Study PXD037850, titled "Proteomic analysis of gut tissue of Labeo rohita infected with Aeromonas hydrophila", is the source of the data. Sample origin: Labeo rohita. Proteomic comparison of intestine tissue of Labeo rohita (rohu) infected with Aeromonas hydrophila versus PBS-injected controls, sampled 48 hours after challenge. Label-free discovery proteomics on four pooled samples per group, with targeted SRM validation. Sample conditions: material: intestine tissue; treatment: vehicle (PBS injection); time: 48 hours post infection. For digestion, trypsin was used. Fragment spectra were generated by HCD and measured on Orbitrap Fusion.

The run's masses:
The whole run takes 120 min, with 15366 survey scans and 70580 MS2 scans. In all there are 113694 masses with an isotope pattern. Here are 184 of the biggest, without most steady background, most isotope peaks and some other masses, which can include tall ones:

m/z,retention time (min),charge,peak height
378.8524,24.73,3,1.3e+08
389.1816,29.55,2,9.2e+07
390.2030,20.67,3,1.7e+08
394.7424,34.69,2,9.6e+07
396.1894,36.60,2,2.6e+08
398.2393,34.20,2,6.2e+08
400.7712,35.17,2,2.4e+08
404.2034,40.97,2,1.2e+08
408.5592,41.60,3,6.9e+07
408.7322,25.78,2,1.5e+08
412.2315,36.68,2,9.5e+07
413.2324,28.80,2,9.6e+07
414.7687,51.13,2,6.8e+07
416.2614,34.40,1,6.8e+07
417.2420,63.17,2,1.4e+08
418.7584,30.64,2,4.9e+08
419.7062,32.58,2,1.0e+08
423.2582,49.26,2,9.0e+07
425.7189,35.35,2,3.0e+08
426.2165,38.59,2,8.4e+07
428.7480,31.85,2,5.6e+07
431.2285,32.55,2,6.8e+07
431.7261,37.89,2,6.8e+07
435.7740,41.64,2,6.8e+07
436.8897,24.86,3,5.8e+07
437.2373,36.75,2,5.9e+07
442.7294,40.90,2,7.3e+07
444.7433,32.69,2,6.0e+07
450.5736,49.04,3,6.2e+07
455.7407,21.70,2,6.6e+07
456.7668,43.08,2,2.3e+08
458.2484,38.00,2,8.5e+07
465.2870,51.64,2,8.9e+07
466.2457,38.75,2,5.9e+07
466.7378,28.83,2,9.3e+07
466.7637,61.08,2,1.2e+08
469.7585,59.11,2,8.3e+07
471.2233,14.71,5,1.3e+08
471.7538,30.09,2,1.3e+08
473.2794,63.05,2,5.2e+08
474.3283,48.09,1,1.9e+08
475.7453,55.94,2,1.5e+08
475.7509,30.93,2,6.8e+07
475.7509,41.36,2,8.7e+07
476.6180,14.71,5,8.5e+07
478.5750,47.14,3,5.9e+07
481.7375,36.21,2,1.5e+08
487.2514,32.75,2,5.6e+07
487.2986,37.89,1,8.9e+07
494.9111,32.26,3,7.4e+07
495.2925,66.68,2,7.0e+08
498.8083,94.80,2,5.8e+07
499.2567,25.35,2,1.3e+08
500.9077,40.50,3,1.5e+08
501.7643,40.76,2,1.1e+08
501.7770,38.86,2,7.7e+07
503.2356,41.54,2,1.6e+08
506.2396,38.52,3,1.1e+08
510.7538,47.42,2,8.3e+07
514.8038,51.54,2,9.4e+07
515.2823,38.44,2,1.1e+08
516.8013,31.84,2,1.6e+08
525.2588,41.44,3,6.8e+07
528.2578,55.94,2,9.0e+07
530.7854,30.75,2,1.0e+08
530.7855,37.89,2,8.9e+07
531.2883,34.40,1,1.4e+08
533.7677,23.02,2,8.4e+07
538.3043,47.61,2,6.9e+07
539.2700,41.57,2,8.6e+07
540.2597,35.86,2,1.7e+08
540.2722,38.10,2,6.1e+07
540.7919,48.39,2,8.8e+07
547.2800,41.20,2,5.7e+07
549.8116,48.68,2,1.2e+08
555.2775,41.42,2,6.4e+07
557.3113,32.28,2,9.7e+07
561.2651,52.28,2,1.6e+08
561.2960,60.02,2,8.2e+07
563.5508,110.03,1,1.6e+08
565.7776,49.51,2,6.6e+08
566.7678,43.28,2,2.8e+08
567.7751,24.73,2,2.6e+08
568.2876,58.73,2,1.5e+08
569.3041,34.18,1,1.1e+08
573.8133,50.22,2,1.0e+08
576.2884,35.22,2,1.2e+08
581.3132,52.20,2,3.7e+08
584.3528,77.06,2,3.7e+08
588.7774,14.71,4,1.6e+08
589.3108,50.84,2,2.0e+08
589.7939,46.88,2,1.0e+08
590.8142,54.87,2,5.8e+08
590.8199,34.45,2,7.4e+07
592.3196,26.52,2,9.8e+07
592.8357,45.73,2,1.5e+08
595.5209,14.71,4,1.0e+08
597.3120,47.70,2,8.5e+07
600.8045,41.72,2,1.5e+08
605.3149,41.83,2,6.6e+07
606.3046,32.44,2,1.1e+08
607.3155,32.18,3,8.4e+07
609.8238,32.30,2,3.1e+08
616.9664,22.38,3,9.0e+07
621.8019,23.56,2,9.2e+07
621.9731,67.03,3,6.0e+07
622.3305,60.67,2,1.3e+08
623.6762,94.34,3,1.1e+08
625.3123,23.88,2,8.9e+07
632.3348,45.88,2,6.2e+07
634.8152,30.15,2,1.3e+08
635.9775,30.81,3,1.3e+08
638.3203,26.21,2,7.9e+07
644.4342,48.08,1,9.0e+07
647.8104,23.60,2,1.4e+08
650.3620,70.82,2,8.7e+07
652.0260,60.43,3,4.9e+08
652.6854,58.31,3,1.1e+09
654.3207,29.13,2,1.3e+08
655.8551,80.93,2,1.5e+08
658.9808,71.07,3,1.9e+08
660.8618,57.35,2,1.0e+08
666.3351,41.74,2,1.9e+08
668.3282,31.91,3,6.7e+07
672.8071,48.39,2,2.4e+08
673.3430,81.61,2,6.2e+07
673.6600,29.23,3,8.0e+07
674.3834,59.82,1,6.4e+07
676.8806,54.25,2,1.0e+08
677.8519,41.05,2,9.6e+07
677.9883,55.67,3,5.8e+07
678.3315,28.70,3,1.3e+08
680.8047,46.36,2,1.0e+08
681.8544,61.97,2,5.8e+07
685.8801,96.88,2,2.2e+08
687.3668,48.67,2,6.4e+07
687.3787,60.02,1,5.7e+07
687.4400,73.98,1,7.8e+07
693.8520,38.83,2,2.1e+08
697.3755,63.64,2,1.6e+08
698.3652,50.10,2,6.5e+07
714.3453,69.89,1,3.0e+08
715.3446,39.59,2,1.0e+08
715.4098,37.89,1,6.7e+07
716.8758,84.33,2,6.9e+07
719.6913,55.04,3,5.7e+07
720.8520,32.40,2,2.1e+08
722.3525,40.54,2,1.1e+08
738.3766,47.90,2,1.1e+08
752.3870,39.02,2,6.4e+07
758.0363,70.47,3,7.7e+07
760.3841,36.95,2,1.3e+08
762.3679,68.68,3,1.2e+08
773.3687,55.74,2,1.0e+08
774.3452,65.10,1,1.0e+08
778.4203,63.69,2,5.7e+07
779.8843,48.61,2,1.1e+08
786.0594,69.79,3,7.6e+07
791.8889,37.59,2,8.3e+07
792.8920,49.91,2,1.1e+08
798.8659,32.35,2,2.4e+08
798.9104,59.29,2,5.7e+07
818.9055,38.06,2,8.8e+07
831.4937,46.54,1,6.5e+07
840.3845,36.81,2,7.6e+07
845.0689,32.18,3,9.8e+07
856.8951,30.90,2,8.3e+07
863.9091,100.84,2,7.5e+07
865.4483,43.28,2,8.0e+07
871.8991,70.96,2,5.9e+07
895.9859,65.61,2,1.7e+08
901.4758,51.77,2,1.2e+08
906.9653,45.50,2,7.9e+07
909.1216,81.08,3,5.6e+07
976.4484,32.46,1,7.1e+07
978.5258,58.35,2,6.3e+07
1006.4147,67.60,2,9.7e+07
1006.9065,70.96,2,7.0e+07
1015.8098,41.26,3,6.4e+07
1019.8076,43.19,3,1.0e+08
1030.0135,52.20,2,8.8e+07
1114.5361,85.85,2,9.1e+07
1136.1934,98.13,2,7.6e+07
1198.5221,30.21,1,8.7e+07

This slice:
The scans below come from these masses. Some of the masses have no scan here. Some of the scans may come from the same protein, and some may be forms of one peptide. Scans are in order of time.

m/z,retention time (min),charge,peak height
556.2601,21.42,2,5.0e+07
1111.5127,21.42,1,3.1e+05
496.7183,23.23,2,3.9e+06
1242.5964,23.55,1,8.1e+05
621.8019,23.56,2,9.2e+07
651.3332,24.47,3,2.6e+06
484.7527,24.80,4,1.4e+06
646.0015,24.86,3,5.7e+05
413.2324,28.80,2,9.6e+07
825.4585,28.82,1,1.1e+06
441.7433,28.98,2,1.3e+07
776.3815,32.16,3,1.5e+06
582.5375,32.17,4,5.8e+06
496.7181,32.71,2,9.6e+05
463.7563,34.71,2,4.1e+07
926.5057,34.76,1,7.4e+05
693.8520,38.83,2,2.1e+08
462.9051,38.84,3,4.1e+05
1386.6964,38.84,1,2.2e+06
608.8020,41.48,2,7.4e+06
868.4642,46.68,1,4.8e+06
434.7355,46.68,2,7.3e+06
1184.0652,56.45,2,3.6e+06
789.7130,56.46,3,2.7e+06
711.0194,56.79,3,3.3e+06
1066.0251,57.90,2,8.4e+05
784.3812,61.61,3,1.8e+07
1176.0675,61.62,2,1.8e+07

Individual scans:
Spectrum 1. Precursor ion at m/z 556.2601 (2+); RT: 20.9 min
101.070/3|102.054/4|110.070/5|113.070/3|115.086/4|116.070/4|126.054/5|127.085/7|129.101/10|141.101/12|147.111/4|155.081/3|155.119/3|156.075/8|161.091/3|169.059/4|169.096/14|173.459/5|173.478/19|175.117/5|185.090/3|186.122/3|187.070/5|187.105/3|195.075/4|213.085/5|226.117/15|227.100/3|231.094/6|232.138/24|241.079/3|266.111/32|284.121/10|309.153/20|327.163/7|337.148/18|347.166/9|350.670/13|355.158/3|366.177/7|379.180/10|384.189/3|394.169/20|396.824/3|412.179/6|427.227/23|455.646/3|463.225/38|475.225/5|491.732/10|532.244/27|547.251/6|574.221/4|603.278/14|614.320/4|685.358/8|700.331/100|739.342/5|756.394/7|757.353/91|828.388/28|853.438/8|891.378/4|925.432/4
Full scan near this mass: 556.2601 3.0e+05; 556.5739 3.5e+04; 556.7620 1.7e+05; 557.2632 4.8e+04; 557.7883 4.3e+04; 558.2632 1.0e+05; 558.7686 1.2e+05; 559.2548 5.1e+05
Sequence: EGPAGPAGQDGR
Chance of being right: 99%
Close rivals: -
Source protein: Collagen alpha-2(I) chain (H4Q32_006144, A0ABQ8LQA5)
Fragment assignments:
175.117 → y1
232.138 → y2
347.166 → y3
475.225 → y4
532.244 → y5
603.278 → y6
700.331 → y7
350.670 → y7 2+
757.353 → y8
379.180 → y8 2+
828.388 → y9
925.432 → y10
463.225 → y10 2+
491.732 → y11 2+
187.070 → b2
284.121 → b3
355.158 → b4
412.179 → b5
739.342 → y8-H2O
169.059 → b2-H2O
266.111 → b3-H2O
337.148 → b4-H2O
394.169 → b5-H2O
102.054 → a1
327.163 → a4
547.251 → precursor-H2O 2+
127.085 → int GP-CO
141.101 → int PA-CO
155.081 → int GP
169.096 → int PA
226.117 → int GPA
101.070 → imm(Q)

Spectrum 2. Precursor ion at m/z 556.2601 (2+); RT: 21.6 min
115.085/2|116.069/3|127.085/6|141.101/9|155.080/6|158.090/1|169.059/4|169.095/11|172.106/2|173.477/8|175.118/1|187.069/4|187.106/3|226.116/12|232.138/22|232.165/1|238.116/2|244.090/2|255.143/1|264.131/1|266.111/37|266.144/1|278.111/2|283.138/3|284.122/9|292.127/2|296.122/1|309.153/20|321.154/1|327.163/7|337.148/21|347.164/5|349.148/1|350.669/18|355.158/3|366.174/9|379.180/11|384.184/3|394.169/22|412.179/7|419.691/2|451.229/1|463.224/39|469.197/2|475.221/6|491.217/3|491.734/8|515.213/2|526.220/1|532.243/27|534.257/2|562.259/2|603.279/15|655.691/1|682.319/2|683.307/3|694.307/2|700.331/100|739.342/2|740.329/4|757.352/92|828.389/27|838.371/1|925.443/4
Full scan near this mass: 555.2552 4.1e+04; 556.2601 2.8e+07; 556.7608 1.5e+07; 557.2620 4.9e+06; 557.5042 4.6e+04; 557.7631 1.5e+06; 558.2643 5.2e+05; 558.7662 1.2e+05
Same precursor as scan 1. The peaks in common include scan 1's y7, y7 2+, y8, y8 2+, y9, y10, y10 2+ and y11 2+.
Sequence: EGPAGPAGQDGR
Chance of being right: 99%
Close rivals: -
Source protein: Collagen alpha-2(I) chain (H4Q32_006144, A0ABQ8LQA5)
Fragment assignments:
175.118 → y1
232.138 → y2
347.164 → y3
475.221 → y4
532.243 → y5
603.279 → y6
700.331 → y7
350.669 → y7 2+
757.352 → y8
379.180 → y8 2+
828.389 → y9
925.443 → y10
463.224 → y10 2+
491.734 → y11 2+
187.069 → b2
284.122 → b3
355.158 → b4
412.179 → b5
158.090 → y1-NH3
515.213 → y5-NH3
682.319 → y7-H2O
683.307 → y7-NH3
739.342 → y8-H2O
740.329 → y8-NH3
169.059 → b2-H2O
266.111 → b3-H2O
337.148 → b4-H2O
394.169 → b5-H2O
491.217 → b6-H2O
562.259 → b7-H2O
327.163 → a4
384.184 → a5
127.085 → int GP-CO
141.101 → int PA-CO
155.080 → int GP
169.095 → int PA
226.116 → int GPA
244.090 → int QD
283.138 → int GPAG
451.229 → int PAGPAG
469.197 → int PAGQD
526.220 → int PAGQDG

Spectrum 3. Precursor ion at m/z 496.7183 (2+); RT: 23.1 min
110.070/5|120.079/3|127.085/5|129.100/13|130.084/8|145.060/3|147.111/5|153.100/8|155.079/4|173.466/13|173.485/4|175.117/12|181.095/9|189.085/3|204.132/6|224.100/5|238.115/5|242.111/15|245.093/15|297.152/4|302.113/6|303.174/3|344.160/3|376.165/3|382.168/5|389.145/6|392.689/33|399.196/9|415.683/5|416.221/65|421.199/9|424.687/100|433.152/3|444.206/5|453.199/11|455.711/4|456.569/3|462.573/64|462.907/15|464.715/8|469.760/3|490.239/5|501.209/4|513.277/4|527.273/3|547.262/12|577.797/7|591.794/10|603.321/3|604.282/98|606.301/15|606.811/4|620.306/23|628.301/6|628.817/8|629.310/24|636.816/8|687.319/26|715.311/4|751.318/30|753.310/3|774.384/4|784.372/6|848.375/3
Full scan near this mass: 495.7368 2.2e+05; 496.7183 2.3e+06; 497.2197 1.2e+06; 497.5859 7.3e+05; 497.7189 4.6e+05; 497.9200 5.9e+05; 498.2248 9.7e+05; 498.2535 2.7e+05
Sequence: SGPM[Oxidation]GMP[Oxidation]GAR
Chance of being right: 98%
Close rivals: -
Source protein: Collagen alpha-2(I) chain (H4Q32_006144, A0ABQ8LQA5)
Fragment assignments:
175.117 → y1
303.174 → y3
416.221 → y4
547.262 → y5
604.282 → y6
751.318 → y7
376.165 → y7 2+
848.375 → y8
424.687 → y8 2+
453.199 → y9 2+
145.060 → b2
242.111 → b3
389.145 → b4
399.196 → y4-NH3
687.319 → y7-CH4SO
784.372 → y8-CH4SO
392.689 → y8-CH4SO 2+
421.199 → y9-CH4SO 2+
224.100 → b3-H2O
382.168 → b5-CH4SO
464.715 → precursor-CH4SO 2+
127.085 → int GP-CO
155.079 → int GP
245.093 → int PM[Oxidation]
302.113 → int GPM[Oxidation]
433.152 → int PM[Oxidation]GM

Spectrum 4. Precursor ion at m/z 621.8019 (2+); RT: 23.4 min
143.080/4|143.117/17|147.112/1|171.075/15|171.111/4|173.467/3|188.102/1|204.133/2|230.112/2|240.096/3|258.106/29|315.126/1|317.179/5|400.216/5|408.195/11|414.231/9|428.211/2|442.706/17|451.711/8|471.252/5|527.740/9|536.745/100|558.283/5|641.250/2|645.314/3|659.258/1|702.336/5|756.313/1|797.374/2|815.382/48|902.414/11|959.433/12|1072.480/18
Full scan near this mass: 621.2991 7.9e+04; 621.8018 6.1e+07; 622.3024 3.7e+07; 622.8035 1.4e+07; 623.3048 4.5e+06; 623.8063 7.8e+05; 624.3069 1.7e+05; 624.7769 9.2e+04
Sequence: GLP[Oxidation]GSP[Oxidation]GSSGPP[Oxidation]GK
Chance of being right: 90%
Close rivals: -
Source protein: Collagen alpha-2(I) chain (H4Q32_006144, A0ABQ8LQA5)
Fragment assignments:
147.112 → y1
204.133 → y2
317.179 → y3
414.231 → y4
471.252 → y5
558.283 → y6
645.314 → y7
702.336 → y8
815.382 → y9
408.195 → y9 2+
902.414 → y10
451.711 → y10 2+
959.433 → y11
1072.480 → y12
536.745 → y12 2+
171.111 → b2
428.211 → b5
797.374 → y9-H2O
442.706 → y10-H2O 2+
527.740 → y12-H2O 2+
143.117 → a2
400.216 → a5
143.080 → int P[Oxidation]G-CO
171.075 → int P[Oxidation]G
240.096 → int P[Oxidation]GS-H2O
258.106 → int P[Oxidation]GS
315.126 → int GSP[Oxidation]G

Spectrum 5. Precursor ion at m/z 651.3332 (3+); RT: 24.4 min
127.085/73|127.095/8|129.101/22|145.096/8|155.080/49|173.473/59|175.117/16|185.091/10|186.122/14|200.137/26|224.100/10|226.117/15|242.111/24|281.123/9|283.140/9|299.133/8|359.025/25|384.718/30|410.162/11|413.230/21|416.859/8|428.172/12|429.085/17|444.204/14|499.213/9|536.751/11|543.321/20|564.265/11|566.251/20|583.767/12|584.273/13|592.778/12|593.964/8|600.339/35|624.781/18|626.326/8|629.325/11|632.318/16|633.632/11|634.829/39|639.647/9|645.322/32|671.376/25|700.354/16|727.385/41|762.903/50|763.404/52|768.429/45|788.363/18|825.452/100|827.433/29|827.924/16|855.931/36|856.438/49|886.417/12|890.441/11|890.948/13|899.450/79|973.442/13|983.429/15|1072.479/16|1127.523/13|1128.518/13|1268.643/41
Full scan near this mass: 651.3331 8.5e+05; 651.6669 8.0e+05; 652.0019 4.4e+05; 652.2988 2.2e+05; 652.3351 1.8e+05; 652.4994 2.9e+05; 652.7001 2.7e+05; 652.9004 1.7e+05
Sequence: no reliable match

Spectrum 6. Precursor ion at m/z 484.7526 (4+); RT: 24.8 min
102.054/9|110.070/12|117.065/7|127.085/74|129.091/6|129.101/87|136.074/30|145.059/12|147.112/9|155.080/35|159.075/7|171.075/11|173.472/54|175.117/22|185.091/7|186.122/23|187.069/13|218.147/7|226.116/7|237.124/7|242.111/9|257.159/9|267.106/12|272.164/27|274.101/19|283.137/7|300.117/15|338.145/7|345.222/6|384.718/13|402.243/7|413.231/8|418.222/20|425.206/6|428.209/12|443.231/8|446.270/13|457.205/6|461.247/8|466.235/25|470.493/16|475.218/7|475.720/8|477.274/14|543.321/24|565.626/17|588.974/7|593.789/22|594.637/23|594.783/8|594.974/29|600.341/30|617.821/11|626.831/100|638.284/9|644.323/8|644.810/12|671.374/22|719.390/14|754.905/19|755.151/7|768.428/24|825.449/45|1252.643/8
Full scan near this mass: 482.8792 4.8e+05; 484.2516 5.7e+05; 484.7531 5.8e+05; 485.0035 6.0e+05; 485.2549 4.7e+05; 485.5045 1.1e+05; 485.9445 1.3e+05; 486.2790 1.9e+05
Sequence: GPSGEAGKP[Oxidation]GEKGPAGPTGLR
Chance of being right: 70%
Close rivals: -
Source protein: Collagen alpha-2(I) chain (H4Q32_006144, A0ABQ8LQA5), if the peptide is right
Fragment assignments:
175.117 → y1
345.222 → y3
446.270 → y4
543.321 → y5
272.164 → y5 2+
600.341 → y6
671.374 → y7
768.428 → y8
384.718 → y8 2+
825.449 → y9
413.231 → y9 2+
477.274 → y10 2+
1252.643 → y13
626.831 → y13 2+
418.222 → y13 3+
719.390 → y15 2+
754.905 → y16 2+
565.626 → y18 3+
594.637 → y19 3+
470.493 → y20 4+
155.080 → b2
242.111 → b3
617.821 → y13-H2O 2+
127.085 → a2
117.065 → int SG-CO
145.059 → int SG
159.075 → int TG
171.075 → int P[Oxidation]G
185.091 → int PS
186.122 → int GK
187.069 → int GE
226.116 → int GPA
257.159 → int AGK
274.101 → int SGE
283.137 → int GPAG
300.117 → int P[Oxidation]GE
428.209 → int KP[Oxidation]GE
102.054 → imm(E)
594.974 → y19 3+ iso1

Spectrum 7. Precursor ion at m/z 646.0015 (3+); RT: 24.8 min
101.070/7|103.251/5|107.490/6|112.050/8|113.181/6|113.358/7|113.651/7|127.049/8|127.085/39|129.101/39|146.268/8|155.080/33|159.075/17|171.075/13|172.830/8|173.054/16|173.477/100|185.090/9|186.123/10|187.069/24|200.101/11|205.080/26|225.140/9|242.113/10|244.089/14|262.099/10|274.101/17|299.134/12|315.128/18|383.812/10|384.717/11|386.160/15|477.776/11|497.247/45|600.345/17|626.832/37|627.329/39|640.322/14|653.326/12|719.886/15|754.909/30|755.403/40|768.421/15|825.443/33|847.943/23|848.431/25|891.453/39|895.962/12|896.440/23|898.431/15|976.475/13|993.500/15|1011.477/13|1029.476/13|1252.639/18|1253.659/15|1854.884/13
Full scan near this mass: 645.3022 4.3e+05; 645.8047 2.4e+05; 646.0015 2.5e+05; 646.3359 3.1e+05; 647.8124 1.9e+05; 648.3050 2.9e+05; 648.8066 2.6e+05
Sequence: GPSGEAGKP[Oxidation]GEKGPAGPTGLR
Chance of being right: 40%
Close rivals: -
Source protein: Collagen alpha-2(I) chain (H4Q32_006144, A0ABQ8LQA5), if the peptide is right
Fragment assignments:
600.345 → y6
768.421 → y8
384.717 → y8 2+
825.443 → y9
1252.639 → y13
626.832 → y13 2+
754.909 → y16 2+
847.943 → y18 2+
891.453 → y19 2+
155.080 → b2
242.113 → b3
299.134 → b4
127.085 → a2
640.322 → precursor-NH3 3+
274.101 → int SGE
315.128 → int GEAG
627.329 → y13 2+ iso1

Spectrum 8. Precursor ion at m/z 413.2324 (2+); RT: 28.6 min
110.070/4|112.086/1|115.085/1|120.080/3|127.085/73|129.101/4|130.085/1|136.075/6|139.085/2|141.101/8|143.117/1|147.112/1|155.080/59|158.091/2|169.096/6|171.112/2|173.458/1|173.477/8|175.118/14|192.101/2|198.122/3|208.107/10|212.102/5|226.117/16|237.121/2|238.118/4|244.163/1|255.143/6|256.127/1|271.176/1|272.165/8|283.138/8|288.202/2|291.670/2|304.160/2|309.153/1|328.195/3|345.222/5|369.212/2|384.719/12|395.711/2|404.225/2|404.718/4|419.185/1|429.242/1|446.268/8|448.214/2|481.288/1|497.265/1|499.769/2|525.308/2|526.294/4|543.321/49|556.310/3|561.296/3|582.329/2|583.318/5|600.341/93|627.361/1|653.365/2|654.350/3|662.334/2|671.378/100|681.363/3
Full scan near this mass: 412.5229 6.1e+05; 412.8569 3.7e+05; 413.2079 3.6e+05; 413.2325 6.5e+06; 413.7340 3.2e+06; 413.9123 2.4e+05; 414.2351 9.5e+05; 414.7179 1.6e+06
Sequence: GPAGPTGLR
Chance of being right: 99%
Close rivals: -
Source protein: Collagen alpha-2(I) chain (H4Q32_006144, A0ABQ8LQA5)
Fragment assignments:
175.118 → y1
288.202 → y2
345.222 → y3
446.268 → y4
543.321 → y5
272.165 → y5 2+
600.341 → y6
671.378 → y7
384.719 → y8 2+
155.080 → b2
226.117 → b3
283.138 → b4
158.091 → y1-NH3
271.176 → y2-NH3
328.195 → y3-NH3
429.242 → y4-NH3
525.308 → y5-H2O
526.294 → y5-NH3
582.329 → y6-H2O
583.318 → y6-NH3
291.670 → y6-H2O 2+
653.365 → y7-H2O
654.350 → y7-NH3
208.107 → b3-H2O
127.085 → a2
198.122 → a3
255.143 → a4
404.225 → precursor-H2O 2+
404.718 → precursor-NH3 2+
141.101 → int PA-CO
143.117 → int GL-CO
169.096 → int PA
171.112 → int GL
238.118 → int GPT-H2O
256.127 → int GPT
369.212 → int PTGL
112.086 → imm(R-NH3)

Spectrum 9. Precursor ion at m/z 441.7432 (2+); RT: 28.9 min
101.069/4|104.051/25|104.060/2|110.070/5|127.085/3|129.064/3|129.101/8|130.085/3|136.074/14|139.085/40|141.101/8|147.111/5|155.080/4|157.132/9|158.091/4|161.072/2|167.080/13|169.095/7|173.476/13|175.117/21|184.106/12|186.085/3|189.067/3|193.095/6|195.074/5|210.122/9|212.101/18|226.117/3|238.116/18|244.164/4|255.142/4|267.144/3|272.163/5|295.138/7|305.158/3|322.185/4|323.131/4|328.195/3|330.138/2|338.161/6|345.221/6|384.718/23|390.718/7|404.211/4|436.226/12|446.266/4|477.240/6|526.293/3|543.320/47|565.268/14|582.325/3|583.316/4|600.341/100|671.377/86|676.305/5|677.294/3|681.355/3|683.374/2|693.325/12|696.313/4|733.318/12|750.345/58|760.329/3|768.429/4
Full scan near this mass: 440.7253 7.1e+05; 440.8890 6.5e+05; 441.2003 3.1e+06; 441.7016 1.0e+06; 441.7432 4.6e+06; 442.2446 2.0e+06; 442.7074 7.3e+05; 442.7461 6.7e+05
Against scan 8, this peptide measures about 57.02 Da heavier. The peaks in common include that scan's y1, y3, y4, y5, y5 2+, y6, y7 and y8 2+. Shifted by that mass: that scan's b2 to 212.101.
Sequence: [Carbamidomethyl]-GPAGPTGLR
Chance of being right: 85%
Close rivals: -
Source protein: Collagen alpha-2(I) chain (H4Q32_006144, A0ABQ8LQA5)
Fragment assignments:
175.117 → y1
345.221 → y3
446.266 → y4
543.320 → y5
272.163 → y5 2+
600.341 → y6
671.377 → y7
768.429 → y8
384.718 → y8 2+
212.101 → b2
158.091 → y1-NH3
328.195 → y3-NH3
526.293 → y5-NH3
582.325 → y6-H2O
583.316 → y6-NH3
184.106 → a2
255.142 → a3
101.069 → int AG-CO
127.085 → int GP-CO
129.064 → int AG
141.101 → int PA-CO
155.080 → int GP
169.095 → int PA
226.117 → int PAG

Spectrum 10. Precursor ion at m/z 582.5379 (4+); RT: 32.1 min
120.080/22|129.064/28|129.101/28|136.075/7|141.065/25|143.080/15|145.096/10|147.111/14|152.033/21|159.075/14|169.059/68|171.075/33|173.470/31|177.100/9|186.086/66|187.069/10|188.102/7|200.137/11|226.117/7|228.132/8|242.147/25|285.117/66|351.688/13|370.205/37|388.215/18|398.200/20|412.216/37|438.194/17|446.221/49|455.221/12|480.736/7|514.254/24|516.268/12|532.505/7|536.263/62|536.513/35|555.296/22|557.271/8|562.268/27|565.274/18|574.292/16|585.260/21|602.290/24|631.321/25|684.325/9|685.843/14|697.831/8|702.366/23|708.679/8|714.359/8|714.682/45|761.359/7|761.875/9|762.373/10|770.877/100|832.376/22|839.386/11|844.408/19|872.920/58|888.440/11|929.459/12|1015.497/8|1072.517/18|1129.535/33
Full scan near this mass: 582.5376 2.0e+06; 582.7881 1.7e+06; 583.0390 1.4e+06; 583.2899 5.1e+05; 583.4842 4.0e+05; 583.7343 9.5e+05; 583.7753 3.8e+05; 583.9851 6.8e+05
Sequence: GQP[Oxidation]GNIGFP[Oxidation]GP[Oxidation]KGPSGEAGKP[Oxidation]GEK
Chance of being right: 70%
Close rivals: -
Source protein: Collagen alpha-2(I) chain (H4Q32_006144, A0ABQ8LQA5), if the peptide is right
Fragment assignments:
147.111 → y1
446.221 → y4
702.366 → y7
351.688 → y7 2+
888.440 → y9
1072.517 → y11
1129.535 → y12
565.274 → y12 2+
685.843 → y14 2+
714.359 → y15 2+
770.877 → y16 2+
514.254 → y16 3+
844.408 → y17 2+
872.920 → y18 2+
929.459 → y19 2+
714.682 → y22 3+
536.263 → y22 4+
186.086 → b2
129.101 → y1-H2O
761.875 → y16-H2O 2+
762.373 → y16-NH3 2+
169.059 → b2-NH3
129.064 → int AG
143.080 → int P[Oxidation]G-CO
159.075 → int GE-CO
171.075 → int P[Oxidation]G
187.069 → int GE
200.137 → int NI-CO
228.132 → int NI
242.147 → int P[Oxidation]K
285.117 → int P[Oxidation]GN
370.205 → int KGPS
398.200 → int P[Oxidation]GNI
412.216 → int P[Oxidation]GP[Oxidation]K
455.221 → int P[Oxidation]GNIG
602.290 → int P[Oxidation]GNIGF
120.080 → imm(F)
536.513 → y22 4+ iso1

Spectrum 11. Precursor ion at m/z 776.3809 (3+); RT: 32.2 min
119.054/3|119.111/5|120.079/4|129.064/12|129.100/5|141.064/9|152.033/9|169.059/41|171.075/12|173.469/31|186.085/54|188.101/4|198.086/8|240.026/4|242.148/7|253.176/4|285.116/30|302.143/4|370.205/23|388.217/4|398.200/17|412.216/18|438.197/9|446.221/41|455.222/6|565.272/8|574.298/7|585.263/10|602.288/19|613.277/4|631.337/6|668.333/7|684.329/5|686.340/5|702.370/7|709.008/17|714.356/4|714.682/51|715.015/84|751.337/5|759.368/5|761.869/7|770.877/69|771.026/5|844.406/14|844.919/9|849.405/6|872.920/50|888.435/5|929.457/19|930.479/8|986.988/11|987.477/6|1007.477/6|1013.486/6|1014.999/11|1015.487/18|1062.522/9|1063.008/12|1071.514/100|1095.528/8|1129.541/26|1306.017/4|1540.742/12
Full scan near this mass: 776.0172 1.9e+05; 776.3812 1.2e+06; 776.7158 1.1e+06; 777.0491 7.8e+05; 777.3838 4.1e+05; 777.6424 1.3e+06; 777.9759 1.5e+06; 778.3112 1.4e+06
Sequence: GQP[Oxidation]GNIGFP[Oxidation]GP[Oxidation]KGPSGEAGKP[Oxidation]GEK
Chance of being right: 75%
Close rivals: -
Source protein: Collagen alpha-2(I) chain (H4Q32_006144, A0ABQ8LQA5), if the peptide is right
Fragment assignments:
446.221 → y4
631.337 → y6
702.370 → y7
888.435 → y9
1129.541 → y12
565.272 → y12 2+
714.356 → y15 2+
1540.742 → y16
770.877 → y16 2+
844.406 → y17 2+
872.920 → y18 2+
929.457 → y19 2+
1014.999 → y21 2+
1071.514 → y22 2+
714.682 → y22 3+
186.085 → b2
129.100 → y1-H2O
761.869 → y16-H2O 2+
1062.522 → y22-H2O 2+
1063.008 → y22-NH3 2+
169.059 → b2-NH3
129.064 → int AG
171.075 → int P[Oxidation]G
242.148 → int P[Oxidation]K
285.116 → int P[Oxidation]GN
370.205 → int KGPS
398.200 → int P[Oxidation]GNI
412.216 → int P[Oxidation]GP[Oxidation]K
455.222 → int P[Oxidation]GNIG
602.288 → int P[Oxidation]GNIGF
120.079 → imm(F)
715.015 → y22 3+ iso1

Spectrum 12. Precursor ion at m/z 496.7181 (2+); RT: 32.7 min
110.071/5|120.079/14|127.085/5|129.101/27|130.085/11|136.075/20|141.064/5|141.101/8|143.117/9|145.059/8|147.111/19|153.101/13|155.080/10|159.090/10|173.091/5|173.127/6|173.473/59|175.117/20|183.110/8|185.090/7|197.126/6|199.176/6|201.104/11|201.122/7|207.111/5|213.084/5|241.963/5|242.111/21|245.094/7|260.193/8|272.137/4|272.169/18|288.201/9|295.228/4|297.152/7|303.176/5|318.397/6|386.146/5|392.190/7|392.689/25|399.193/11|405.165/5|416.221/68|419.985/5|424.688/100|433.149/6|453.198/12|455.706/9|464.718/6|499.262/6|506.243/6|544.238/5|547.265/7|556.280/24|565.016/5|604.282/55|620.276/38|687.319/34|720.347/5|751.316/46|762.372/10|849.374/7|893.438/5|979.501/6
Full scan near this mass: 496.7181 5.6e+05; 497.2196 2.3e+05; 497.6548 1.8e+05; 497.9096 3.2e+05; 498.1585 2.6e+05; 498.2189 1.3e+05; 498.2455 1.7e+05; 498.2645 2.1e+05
Same precursor as scan 3, but 10 min later. The peaks in common include scan 3's y1, y3, y4, y5, y6, y7, y8 2+ and y9 2+.
Sequence: SGPM[Oxidation]GMP[Oxidation]GAR
Chance of being right: 70%
Close rivals: SGPMGM[Oxidation]P[Oxidation]GAR (prob. 25%)
The doubt is over which residue is modified.
Source protein: Collagen alpha-2(I) chain (H4Q32_006144, A0ABQ8LQA5)
Fragment assignments (best match):
175.117 → y1
303.176 → y3
416.221 → y4
547.265 → y5
604.282 → y6
751.316 → y7
424.688 → y8 2+
453.198 → y9 2+
145.059 → b2
242.111 → b3
399.193 → y4-NH3
687.319 → y7-CH4SO
392.689 → y8-CH4SO 2+
464.718 → precursor-CH4SO 2+

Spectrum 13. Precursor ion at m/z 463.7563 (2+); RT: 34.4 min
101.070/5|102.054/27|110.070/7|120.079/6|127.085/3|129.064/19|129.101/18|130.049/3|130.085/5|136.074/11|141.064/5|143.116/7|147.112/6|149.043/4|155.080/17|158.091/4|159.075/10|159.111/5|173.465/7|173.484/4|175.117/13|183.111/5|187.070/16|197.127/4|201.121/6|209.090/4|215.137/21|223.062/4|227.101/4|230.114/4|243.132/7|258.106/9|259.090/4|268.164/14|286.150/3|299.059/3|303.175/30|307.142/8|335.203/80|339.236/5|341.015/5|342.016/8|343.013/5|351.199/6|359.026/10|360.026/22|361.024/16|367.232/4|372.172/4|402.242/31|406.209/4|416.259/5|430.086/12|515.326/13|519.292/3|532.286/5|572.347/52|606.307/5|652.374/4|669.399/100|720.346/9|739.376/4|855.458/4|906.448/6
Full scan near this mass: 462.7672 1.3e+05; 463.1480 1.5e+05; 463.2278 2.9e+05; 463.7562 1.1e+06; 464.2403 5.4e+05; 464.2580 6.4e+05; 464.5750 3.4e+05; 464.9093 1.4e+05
Sequence: AGEPGLVGAR
Chance of being right: 99%
Close rivals: -
Source protein: Collagen alpha-2(I) chain (H4Q32_006144, A0ABQ8LQA5)
Fragment assignments:
175.117 → y1
303.175 → y3
402.242 → y4
515.326 → y5
572.347 → y6
669.399 → y7
335.203 → y7 2+
855.458 → y9
129.064 → b2
258.106 → b3
158.091 → y1-NH3
286.150 → y3-NH3
652.374 → y7-NH3
101.070 → a2
230.114 → a3
127.085 → int PG-CO
155.080 → int PG
159.075 → int GE-CO
187.070 → int GE
209.090 → int EP-H2O
227.101 → int EP
268.164 → int PGL
367.232 → int PGLV
102.054 → imm(E)
Probably co-isolated: LEELSVNDDKTK (3+), giving y1 147.112, b2 243.132, b3 372.172, y5 606.307, y6 720.346, y8 906.448

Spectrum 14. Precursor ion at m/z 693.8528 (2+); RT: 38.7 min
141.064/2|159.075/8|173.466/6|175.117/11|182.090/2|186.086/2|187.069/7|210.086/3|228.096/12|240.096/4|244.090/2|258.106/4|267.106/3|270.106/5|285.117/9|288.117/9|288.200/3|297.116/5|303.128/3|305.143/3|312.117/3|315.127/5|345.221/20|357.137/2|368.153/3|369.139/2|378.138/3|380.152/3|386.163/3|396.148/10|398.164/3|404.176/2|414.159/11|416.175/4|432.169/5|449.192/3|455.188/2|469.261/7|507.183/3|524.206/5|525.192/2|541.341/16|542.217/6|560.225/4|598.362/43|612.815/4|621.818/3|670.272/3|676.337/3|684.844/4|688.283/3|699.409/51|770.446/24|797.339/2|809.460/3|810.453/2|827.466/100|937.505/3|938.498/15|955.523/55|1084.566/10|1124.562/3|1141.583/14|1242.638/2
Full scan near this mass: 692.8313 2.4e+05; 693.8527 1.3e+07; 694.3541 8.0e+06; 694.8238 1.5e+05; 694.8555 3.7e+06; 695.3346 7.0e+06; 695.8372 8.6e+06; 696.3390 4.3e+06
Sequence: GSTGEQGATGPVGLR
Chance of being right: 99%
Close rivals: -
Source protein: Collagen alpha-2(I) chain (H4Q32_006144, A0ABQ8LQA5)
Fragment assignments:
175.117 → y1
288.200 → y2
345.221 → y3
541.341 → y5
598.362 → y6
699.409 → y7
770.446 → y8
827.466 → y9
955.523 → y10
1084.566 → y11
1141.583 → y12
1242.638 → y13
621.818 → y13 2+
303.128 → b4
432.169 → b5
560.225 → b6
688.283 → b8
809.460 → y9-H2O
937.505 → y10-H2O
938.498 → y10-NH3
469.261 → y10-H2O 2+
1124.562 → y12-NH3
612.815 → y13-H2O 2+
228.096 → b3-H2O
285.117 → b4-H2O
414.159 → b5-H2O
542.217 → b6-H2O
670.272 → b8-H2O
404.176 → a5
684.844 → precursor-H2O 2+
141.064 → int TG-H2O
159.075 → int TG
186.086 → int QG
187.069 → int GE
240.096 → int EQ-H2O
258.106 → int EQ
270.106 → int TGE-H2O
288.117 → int TGE
297.116 → int GEQ-H2O
315.127 → int GEQ
386.163 → int EQGA
416.175 → int TGEQ

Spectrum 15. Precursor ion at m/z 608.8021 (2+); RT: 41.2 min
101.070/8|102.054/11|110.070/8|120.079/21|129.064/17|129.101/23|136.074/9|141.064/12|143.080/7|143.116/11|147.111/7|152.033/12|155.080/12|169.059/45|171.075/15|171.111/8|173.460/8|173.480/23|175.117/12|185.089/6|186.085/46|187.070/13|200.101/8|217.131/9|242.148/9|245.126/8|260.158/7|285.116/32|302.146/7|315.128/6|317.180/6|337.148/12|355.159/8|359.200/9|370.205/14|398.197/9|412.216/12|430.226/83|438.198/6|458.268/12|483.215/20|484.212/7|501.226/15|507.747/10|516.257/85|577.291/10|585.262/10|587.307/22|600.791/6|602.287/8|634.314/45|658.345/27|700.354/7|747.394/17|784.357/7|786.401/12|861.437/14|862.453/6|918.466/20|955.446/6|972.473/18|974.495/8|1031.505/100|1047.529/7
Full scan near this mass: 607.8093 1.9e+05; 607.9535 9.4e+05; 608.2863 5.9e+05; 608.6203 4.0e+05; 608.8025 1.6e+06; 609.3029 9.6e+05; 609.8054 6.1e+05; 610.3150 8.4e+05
Sequence: GQP[Oxidation]GNIGFP[Oxidation]GP[Oxidation]K
Chance of being right: 90%
Close rivals: -
Source protein: Collagen alpha-2(I) chain (H4Q32_006144, A0ABQ8LQA5)
Fragment assignments:
147.111 → y1
260.158 → y2
317.180 → y3
430.226 → y4
577.291 → y5
634.314 → y6
747.394 → y7
861.437 → y8
918.466 → y9
1031.505 → y10
516.257 → y10 2+
186.085 → b2
129.101 → y1-H2O
242.148 → y2-H2O
412.216 → y4-H2O
507.747 → y10-NH3 2+
169.059 → b2-NH3
143.080 → int P[Oxidation]G-CO
143.116 → int IG-CO
171.075 → int P[Oxidation]G
171.111 → int IG
285.116 → int P[Oxidation]GN
398.197 → int P[Oxidation]GNI
602.287 → int P[Oxidation]GNIGF
101.070 → imm(Q)
120.079 → imm(F)

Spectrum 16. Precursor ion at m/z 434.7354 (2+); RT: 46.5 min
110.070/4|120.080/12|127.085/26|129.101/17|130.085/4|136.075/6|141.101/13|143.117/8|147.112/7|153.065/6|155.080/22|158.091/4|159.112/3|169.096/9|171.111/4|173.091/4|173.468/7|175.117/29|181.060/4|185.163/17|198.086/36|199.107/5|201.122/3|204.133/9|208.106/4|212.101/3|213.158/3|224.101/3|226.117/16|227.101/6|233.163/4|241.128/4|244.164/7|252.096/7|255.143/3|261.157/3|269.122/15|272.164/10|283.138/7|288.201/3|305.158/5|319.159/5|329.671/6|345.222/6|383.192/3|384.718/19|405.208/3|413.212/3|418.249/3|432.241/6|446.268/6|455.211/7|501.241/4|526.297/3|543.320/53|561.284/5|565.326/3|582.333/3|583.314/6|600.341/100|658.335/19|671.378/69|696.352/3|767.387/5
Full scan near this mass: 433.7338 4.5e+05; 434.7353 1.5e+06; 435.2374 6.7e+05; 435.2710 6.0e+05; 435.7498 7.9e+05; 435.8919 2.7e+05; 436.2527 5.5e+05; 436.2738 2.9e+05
Relative to scan 9, the neutral mass is about 14.02 Da lighter. Recurring here: scan 9's y1, y3, y4, y5, y5 2+, y6, y7 and y8 2+. Shifted by that mass: scan 9's b2 to 198.086.
Sequence: [Carbamyl]-GPAGPTGLR
Chance of being right: 85%
Close rivals: -
Source protein: Collagen alpha-2(I) chain (H4Q32_006144, A0ABQ8LQA5)
Fragment assignments:
175.117 → y1
288.201 → y2
345.222 → y3
446.268 → y4
543.320 → y5
272.164 → y5 2+
600.341 → y6
671.378 → y7
384.718 → y8 2+
198.086 → b2
269.122 → b3
158.091 → y1-NH3
526.297 → y5-NH3
582.333 → y6-H2O
583.314 → y6-NH3
241.128 → a3
127.085 → int GP-CO
141.101 → int PA-CO
143.117 → int GL-CO
155.080 → int GP
169.096 → int PA
171.111 → int GL
199.107 → int PT
226.117 → int PAG

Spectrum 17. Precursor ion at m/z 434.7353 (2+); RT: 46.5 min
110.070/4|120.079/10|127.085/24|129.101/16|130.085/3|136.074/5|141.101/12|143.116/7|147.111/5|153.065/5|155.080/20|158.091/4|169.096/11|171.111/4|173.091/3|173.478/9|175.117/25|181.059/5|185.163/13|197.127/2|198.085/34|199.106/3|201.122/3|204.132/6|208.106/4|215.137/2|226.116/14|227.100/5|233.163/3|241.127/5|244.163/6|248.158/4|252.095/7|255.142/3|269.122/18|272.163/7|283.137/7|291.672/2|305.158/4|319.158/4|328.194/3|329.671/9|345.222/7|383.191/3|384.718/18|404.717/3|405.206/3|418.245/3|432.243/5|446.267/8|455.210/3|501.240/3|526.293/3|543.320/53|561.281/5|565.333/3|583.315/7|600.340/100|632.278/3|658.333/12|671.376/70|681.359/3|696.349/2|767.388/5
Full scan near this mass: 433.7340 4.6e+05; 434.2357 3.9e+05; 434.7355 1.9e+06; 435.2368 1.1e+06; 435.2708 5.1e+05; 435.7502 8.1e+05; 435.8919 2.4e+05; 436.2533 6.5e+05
Same precursor as scan 16 and at about the same time. Shared peaks include scan 16's y1, y3, y4, y5, y5 2+, y6, y7 and y8 2+.
Sequence: [Carbamyl]-GPAGPTGLR
Chance of being right: 85%
Close rivals: -
Source protein: Collagen alpha-2(I) chain (H4Q32_006144, A0ABQ8LQA5)
Fragment assignments:
175.117 → y1
345.222 → y3
446.267 → y4
543.320 → y5
272.163 → y5 2+
600.340 → y6
671.376 → y7
384.718 → y8 2+
198.085 → b2
269.122 → b3
158.091 → y1-NH3
328.194 → y3-NH3
526.293 → y5-NH3
583.315 → y6-NH3
291.672 → y6-H2O 2+
241.127 → a3
127.085 → int GP-CO
141.101 → int PA-CO
143.116 → int GL-CO
155.080 → int GP
169.096 → int PA
171.111 → int GL
199.106 → int PT
226.116 → int PAG

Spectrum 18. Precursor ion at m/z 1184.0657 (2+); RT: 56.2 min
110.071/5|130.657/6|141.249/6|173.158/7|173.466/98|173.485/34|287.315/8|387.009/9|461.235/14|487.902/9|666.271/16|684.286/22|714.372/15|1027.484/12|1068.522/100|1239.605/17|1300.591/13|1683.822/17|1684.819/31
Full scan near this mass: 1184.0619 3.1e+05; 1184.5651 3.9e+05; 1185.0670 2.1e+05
Sequence: GEQGPSGAP[Oxidation]GFQGLP[Oxidation]GP[Oxidation]AGPVGEAGK
Chance of being right: 35%
Close rivals: -
Source protein: Collagen alpha-2(I) chain (H4Q32_006144, A0ABQ8LQA5), if the peptide is right
Fragment assignments:
461.235 → y5
714.372 → y8
1068.522 → y12
1683.822 → y18
684.286 → b8
666.271 → b8-H2O
1684.819 → y18 iso1

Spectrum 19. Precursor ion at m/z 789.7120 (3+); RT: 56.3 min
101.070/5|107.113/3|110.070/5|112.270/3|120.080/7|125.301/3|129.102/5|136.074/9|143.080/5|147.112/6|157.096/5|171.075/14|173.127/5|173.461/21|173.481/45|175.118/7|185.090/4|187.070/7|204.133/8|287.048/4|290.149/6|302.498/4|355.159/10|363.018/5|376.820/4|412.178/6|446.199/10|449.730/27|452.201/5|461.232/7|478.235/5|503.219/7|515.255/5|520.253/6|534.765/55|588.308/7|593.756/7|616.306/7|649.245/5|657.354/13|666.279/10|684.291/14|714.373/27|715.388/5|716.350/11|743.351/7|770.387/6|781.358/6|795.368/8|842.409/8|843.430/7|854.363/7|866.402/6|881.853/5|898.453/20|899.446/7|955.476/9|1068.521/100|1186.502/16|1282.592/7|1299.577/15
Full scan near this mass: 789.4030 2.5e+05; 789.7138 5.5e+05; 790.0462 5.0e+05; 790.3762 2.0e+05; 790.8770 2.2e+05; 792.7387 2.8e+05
Sequence: GEQGPSGAP[Oxidation]GFQGLP[Oxidation]GP[Oxidation]AGPVGEAGK
Chance of being right: 40%
Close rivals: -
Source protein: Collagen alpha-2(I) chain (H4Q32_006144, A0ABQ8LQA5), if the peptide is right
Fragment assignments:
147.112 → y1
204.133 → y2
461.232 → y5
657.354 → y7
714.373 → y8
898.453 → y10
449.730 → y10 2+
955.476 → y11
478.235 → y11 2+
1068.521 → y12
534.765 → y12 2+
842.409 → y18 2+
187.070 → b2
684.291 → b8
854.363 → b10
1186.502 → b13
1299.577 → b14
129.102 → y1-H2O
666.279 → b8-H2O
143.080 → int P[Oxidation]G-CO
157.096 → int VG
171.075 → int P[Oxidation]G
185.090 → int PS
355.159 → int P[Oxidation]GP[Oxidation]A
412.178 → int EQGP
446.199 → int P[Oxidation]GFQ
503.219 → int P[Oxidation]GFQG
616.306 → int P[Oxidation]GFQGL
101.070 → imm(Q)
120.080 → imm(F)

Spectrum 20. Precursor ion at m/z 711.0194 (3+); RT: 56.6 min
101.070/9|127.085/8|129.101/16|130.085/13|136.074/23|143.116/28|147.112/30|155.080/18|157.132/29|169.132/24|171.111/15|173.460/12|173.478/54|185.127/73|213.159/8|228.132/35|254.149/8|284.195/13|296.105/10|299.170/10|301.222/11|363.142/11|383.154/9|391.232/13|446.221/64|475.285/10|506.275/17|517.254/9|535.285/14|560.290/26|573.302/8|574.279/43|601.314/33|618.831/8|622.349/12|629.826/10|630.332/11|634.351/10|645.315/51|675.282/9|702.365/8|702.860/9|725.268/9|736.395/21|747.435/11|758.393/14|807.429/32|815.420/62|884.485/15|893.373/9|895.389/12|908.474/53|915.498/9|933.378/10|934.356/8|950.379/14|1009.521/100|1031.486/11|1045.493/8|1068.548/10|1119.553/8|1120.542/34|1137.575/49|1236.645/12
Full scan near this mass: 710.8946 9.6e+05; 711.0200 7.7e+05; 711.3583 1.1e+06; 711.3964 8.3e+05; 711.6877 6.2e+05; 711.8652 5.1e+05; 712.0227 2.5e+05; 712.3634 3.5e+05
Sequence: GLP[Oxidation]GPDGNNGPAGPVGLAGAP[Oxidation]GEK
Chance of being right: 35%
Close rivals: -
Source protein: Collagen alpha-2(I) chain (H4Q32_006144, A0ABQ8LQA5), if the peptide is right
Fragment assignments:
147.112 → y1
446.221 → y4
517.254 → y5
574.279 → y6
645.315 → y7
758.393 → y8
815.420 → y9
506.275 → y11 2+
1068.548 → y12
1236.645 → y14
618.831 → y14 2+
171.111 → b2
895.389 → b10
129.101 → y1-H2O
130.085 → y1-NH3
143.116 → a2
254.149 → int GPV
299.170 → int GLAG
383.154 → int P[Oxidation]GPD

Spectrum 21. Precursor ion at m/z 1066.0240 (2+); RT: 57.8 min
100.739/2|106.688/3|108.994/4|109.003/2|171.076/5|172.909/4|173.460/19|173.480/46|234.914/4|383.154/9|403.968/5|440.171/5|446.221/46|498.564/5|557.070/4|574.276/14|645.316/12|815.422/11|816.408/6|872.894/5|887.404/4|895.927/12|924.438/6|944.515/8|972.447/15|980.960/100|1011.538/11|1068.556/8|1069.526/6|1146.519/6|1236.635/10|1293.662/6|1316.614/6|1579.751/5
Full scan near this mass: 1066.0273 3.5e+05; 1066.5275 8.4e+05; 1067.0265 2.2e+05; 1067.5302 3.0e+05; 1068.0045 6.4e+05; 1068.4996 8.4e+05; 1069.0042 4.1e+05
Sequence: GLP[Oxidation]GPDGNNGPAGPVGLAGAP[Oxidation]GEK
Chance of being right: 40%
Close rivals: -
Source protein: Collagen alpha-2(I) chain (H4Q32_006144, A0ABQ8LQA5), if the peptide is right
Fragment assignments:
446.221 → y4
574.276 → y6
645.316 → y7
815.422 → y9
1011.538 → y11
1068.556 → y12
1236.635 → y14
1293.662 → y15
895.927 → y20 2+
924.438 → y21 2+
980.960 → y22 2+
1316.614 → b15
887.404 → y20-NH3 2+
972.447 → y22-NH3 2+
171.076 → int P[Oxidation]G
383.154 → int P[Oxidation]GPD
440.171 → int P[Oxidation]GPDG

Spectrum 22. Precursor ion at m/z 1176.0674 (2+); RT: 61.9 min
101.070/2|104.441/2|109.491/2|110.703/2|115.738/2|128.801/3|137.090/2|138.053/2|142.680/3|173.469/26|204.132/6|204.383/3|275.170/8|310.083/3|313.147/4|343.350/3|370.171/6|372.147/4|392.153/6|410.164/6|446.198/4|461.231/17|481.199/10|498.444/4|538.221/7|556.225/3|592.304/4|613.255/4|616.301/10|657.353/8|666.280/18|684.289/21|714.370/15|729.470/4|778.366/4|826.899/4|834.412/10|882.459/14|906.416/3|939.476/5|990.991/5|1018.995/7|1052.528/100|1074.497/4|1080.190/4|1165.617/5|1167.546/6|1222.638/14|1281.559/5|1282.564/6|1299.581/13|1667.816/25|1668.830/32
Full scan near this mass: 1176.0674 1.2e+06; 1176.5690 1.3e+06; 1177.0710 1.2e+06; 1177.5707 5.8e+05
Sequence: GEQGPSGAP[Oxidation]GFQGLP[Oxidation]GPAGPVGEAGK
Chance of being right: 70%
Close rivals: -
Source protein: Collagen alpha-2(I) chain (H4Q32_006144, A0ABQ8LQA5), if the peptide is right
Fragment assignments:
204.132 → y2
275.170 → y3
461.231 → y5
657.353 → y7
714.370 → y8
882.459 → y10
939.476 → y11
1052.528 → y12
1165.617 → y13
1222.638 → y14
1667.816 → y18
834.412 → y18 2+
1018.995 → y23 2+
372.147 → b4
556.225 → b6
613.255 → b7
684.289 → b8
1299.581 → b14
1074.497 → y24-NH3 2+
538.221 → b6-H2O
666.280 → b8-H2O
1281.559 → b14-H2O
1282.564 → b14-NH3
1167.546 → precursor-NH3 2+
313.147 → int PSGA
370.171 → int QGPS
446.198 → int P[Oxidation]GFQ
616.301 → int P[Oxidation]GFQGL
101.070 → imm(Q)
1668.830 → y18 iso1

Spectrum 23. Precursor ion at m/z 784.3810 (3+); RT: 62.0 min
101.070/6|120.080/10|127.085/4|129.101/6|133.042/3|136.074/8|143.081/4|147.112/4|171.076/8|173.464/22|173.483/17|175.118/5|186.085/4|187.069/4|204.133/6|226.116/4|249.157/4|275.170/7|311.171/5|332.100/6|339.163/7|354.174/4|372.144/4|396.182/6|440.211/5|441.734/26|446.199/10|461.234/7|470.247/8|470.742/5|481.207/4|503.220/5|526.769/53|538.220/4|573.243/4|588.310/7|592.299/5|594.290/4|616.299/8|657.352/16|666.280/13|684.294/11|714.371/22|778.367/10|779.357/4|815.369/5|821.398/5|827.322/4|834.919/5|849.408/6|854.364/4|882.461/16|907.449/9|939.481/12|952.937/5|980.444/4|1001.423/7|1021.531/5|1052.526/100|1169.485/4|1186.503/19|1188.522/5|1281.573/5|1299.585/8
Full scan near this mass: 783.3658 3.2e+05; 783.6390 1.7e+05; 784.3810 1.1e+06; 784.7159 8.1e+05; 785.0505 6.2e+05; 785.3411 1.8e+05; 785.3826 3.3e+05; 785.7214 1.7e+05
Sequence: GEQGPSGAP[Oxidation]GFQGLP[Oxidation]GPAGPVGEAGK
Chance of being right: 70%
Close rivals: -
Source protein: Collagen alpha-2(I) chain (H4Q32_006144, A0ABQ8LQA5), if the peptide is right
Fragment assignments:
147.112 → y1
204.133 → y2
275.170 → y3
461.234 → y5
657.352 → y7
714.371 → y8
882.461 → y10
441.734 → y10 2+
939.481 → y11
470.247 → y11 2+
1052.526 → y12
526.769 → y12 2+
187.069 → b2
372.144 → b4
684.294 → b8
854.364 → b10
1001.423 → b11
1186.503 → b13
1299.585 → b14
129.101 → y1-H2O
538.220 → b6-H2O
666.280 → b8-H2O
1169.485 → b13-NH3
1281.573 → b14-H2O
778.367 → precursor-H2O 3+
143.081 → int P[Oxidation]G-CO
171.076 → int P[Oxidation]G
186.085 → int QG
226.116 → int GPA
311.171 → int GPVG
339.163 → int P[Oxidation]GPA
396.182 → int P[Oxidation]GPAG
446.199 → int P[Oxidation]GFQ
503.220 → int P[Oxidation]GFQG
616.299 → int P[Oxidation]GFQGL
101.070 → imm(Q)
120.080 → imm(F)

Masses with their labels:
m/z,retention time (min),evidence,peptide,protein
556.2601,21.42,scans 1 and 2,EGPAGPAGQDGR,Collagen alpha-2(I) chain (A0ABQ8LQA5)
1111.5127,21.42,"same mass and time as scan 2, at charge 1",EGPAGPAGQDGR,Collagen alpha-2(I) chain (A0ABQ8LQA5)
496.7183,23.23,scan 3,SGPM[Oxidation]GMP[Oxidation]GAR,Collagen alpha-2(I) chain (A0ABQ8LQA5)
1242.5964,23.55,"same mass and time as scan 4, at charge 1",GLP[Oxidation]GSP[Oxidation]GSSGPP[Oxidation]GK,Collagen alpha-2(I) chain (A0ABQ8LQA5)
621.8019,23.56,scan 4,GLP[Oxidation]GSP[Oxidation]GSSGPP[Oxidation]GK,Collagen alpha-2(I) chain (A0ABQ8LQA5)
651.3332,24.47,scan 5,unlabelled,-
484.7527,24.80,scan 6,GPSGEAGKP[Oxidation]GEKGPAGPTGLR (uncertain),"Collagen alpha-2(I) chain (A0ABQ8LQA5), if the peptide is right"
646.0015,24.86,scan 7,GPSGEAGKP[Oxidation]GEKGPAGPTGLR (only a guess),"Collagen alpha-2(I) chain (A0ABQ8LQA5), if the peptide is right"
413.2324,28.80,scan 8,GPAGPTGLR,Collagen alpha-2(I) chain (A0ABQ8LQA5)
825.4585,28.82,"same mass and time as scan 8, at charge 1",GPAGPTGLR,Collagen alpha-2(I) chain (A0ABQ8LQA5)
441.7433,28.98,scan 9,[Carbamidomethyl]-GPAGPTGLR,Collagen alpha-2(I) chain (A0ABQ8LQA5)
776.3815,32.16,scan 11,GQP[Oxidation]GNIGFP[Oxidation]GP[Oxidation]KGPSGEAGKP[Oxidation]GEK (uncertain),"Collagen alpha-2(I) chain (A0ABQ8LQA5), if the peptide is right"
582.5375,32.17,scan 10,GQP[Oxidation]GNIGFP[Oxidation]GP[Oxidation]KGPSGEAGKP[Oxidation]GEK (uncertain),"Collagen alpha-2(I) chain (A0ABQ8LQA5), if the peptide is right"
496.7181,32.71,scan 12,SGPM[Oxidation]GMP[Oxidation]GAR (site uncertain),Collagen alpha-2(I) chain (A0ABQ8LQA5)
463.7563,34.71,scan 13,AGEPGLVGAR,Collagen alpha-2(I) chain (A0ABQ8LQA5)
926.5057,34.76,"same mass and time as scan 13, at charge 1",AGEPGLVGAR,Collagen alpha-2(I) chain (A0ABQ8LQA5)
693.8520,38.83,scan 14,GSTGEQGATGPVGLR,Collagen alpha-2(I) chain (A0ABQ8LQA5)
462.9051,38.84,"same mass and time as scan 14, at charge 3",GSTGEQGATGPVGLR,Collagen alpha-2(I) chain (A0ABQ8LQA5)
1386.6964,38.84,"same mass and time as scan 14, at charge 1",GSTGEQGATGPVGLR,Collagen alpha-2(I) chain (A0ABQ8LQA5)
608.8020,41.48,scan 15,GQP[Oxidation]GNIGFP[Oxidation]GP[Oxidation]K,Collagen alpha-2(I) chain (A0ABQ8LQA5)
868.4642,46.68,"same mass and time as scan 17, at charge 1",[Carbamyl]-GPAGPTGLR,Collagen alpha-2(I) chain (A0ABQ8LQA5)
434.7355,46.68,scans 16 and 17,[Carbamyl]-GPAGPTGLR,Collagen alpha-2(I) chain (A0ABQ8LQA5)
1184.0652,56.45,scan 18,GEQGPSGAP[Oxidation]GFQGLP[Oxidation]GP[Oxidation]AGPVGEAGK (only a guess),"Collagen alpha-2(I) chain (A0ABQ8LQA5), if the peptide is right"
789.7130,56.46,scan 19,GEQGPSGAP[Oxidation]GFQGLP[Oxidation]GP[Oxidation]AGPVGEAGK (only a guess),"Collagen alpha-2(I) chain (A0ABQ8LQA5), if the peptide is right"
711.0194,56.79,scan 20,GLP[Oxidation]GPDGNNGPAGPVGLAGAP[Oxidation]GEK (only a guess),"Collagen alpha-2(I) chain (A0ABQ8LQA5), if the peptide is right"
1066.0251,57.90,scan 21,GLP[Oxidation]GPDGNNGPAGPVGLAGAP[Oxidation]GEK (only a guess),"Collagen alpha-2(I) chain (A0ABQ8LQA5), if the peptide is right"
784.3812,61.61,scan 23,GEQGPSGAP[Oxidation]GFQGLP[Oxidation]GPAGPVGEAGK (uncertain),"Collagen alpha-2(I) chain (A0ABQ8LQA5), if the peptide is right"
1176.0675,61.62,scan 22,GEQGPSGAP[Oxidation]GFQGLP[Oxidation]GPAGPVGEAGK (uncertain),"Collagen alpha-2(I) chain (A0ABQ8LQA5), if the peptide is right"

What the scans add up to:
- Scans 1, 2, 3, 4, 8, 9, 12, 13, 14, 15, 16 and 17: 7 peptides of Collagen alpha-2(I) chain (H4Q32_006144, A0ABQ8LQA5). These scans cover residues 377-391, 409-418, 436-471, 482-493 and 506-514 of its 1357 residues. Scans 6, 7, 10, 11, 18, 19, 20, 21, 22 and 23 may belong here too.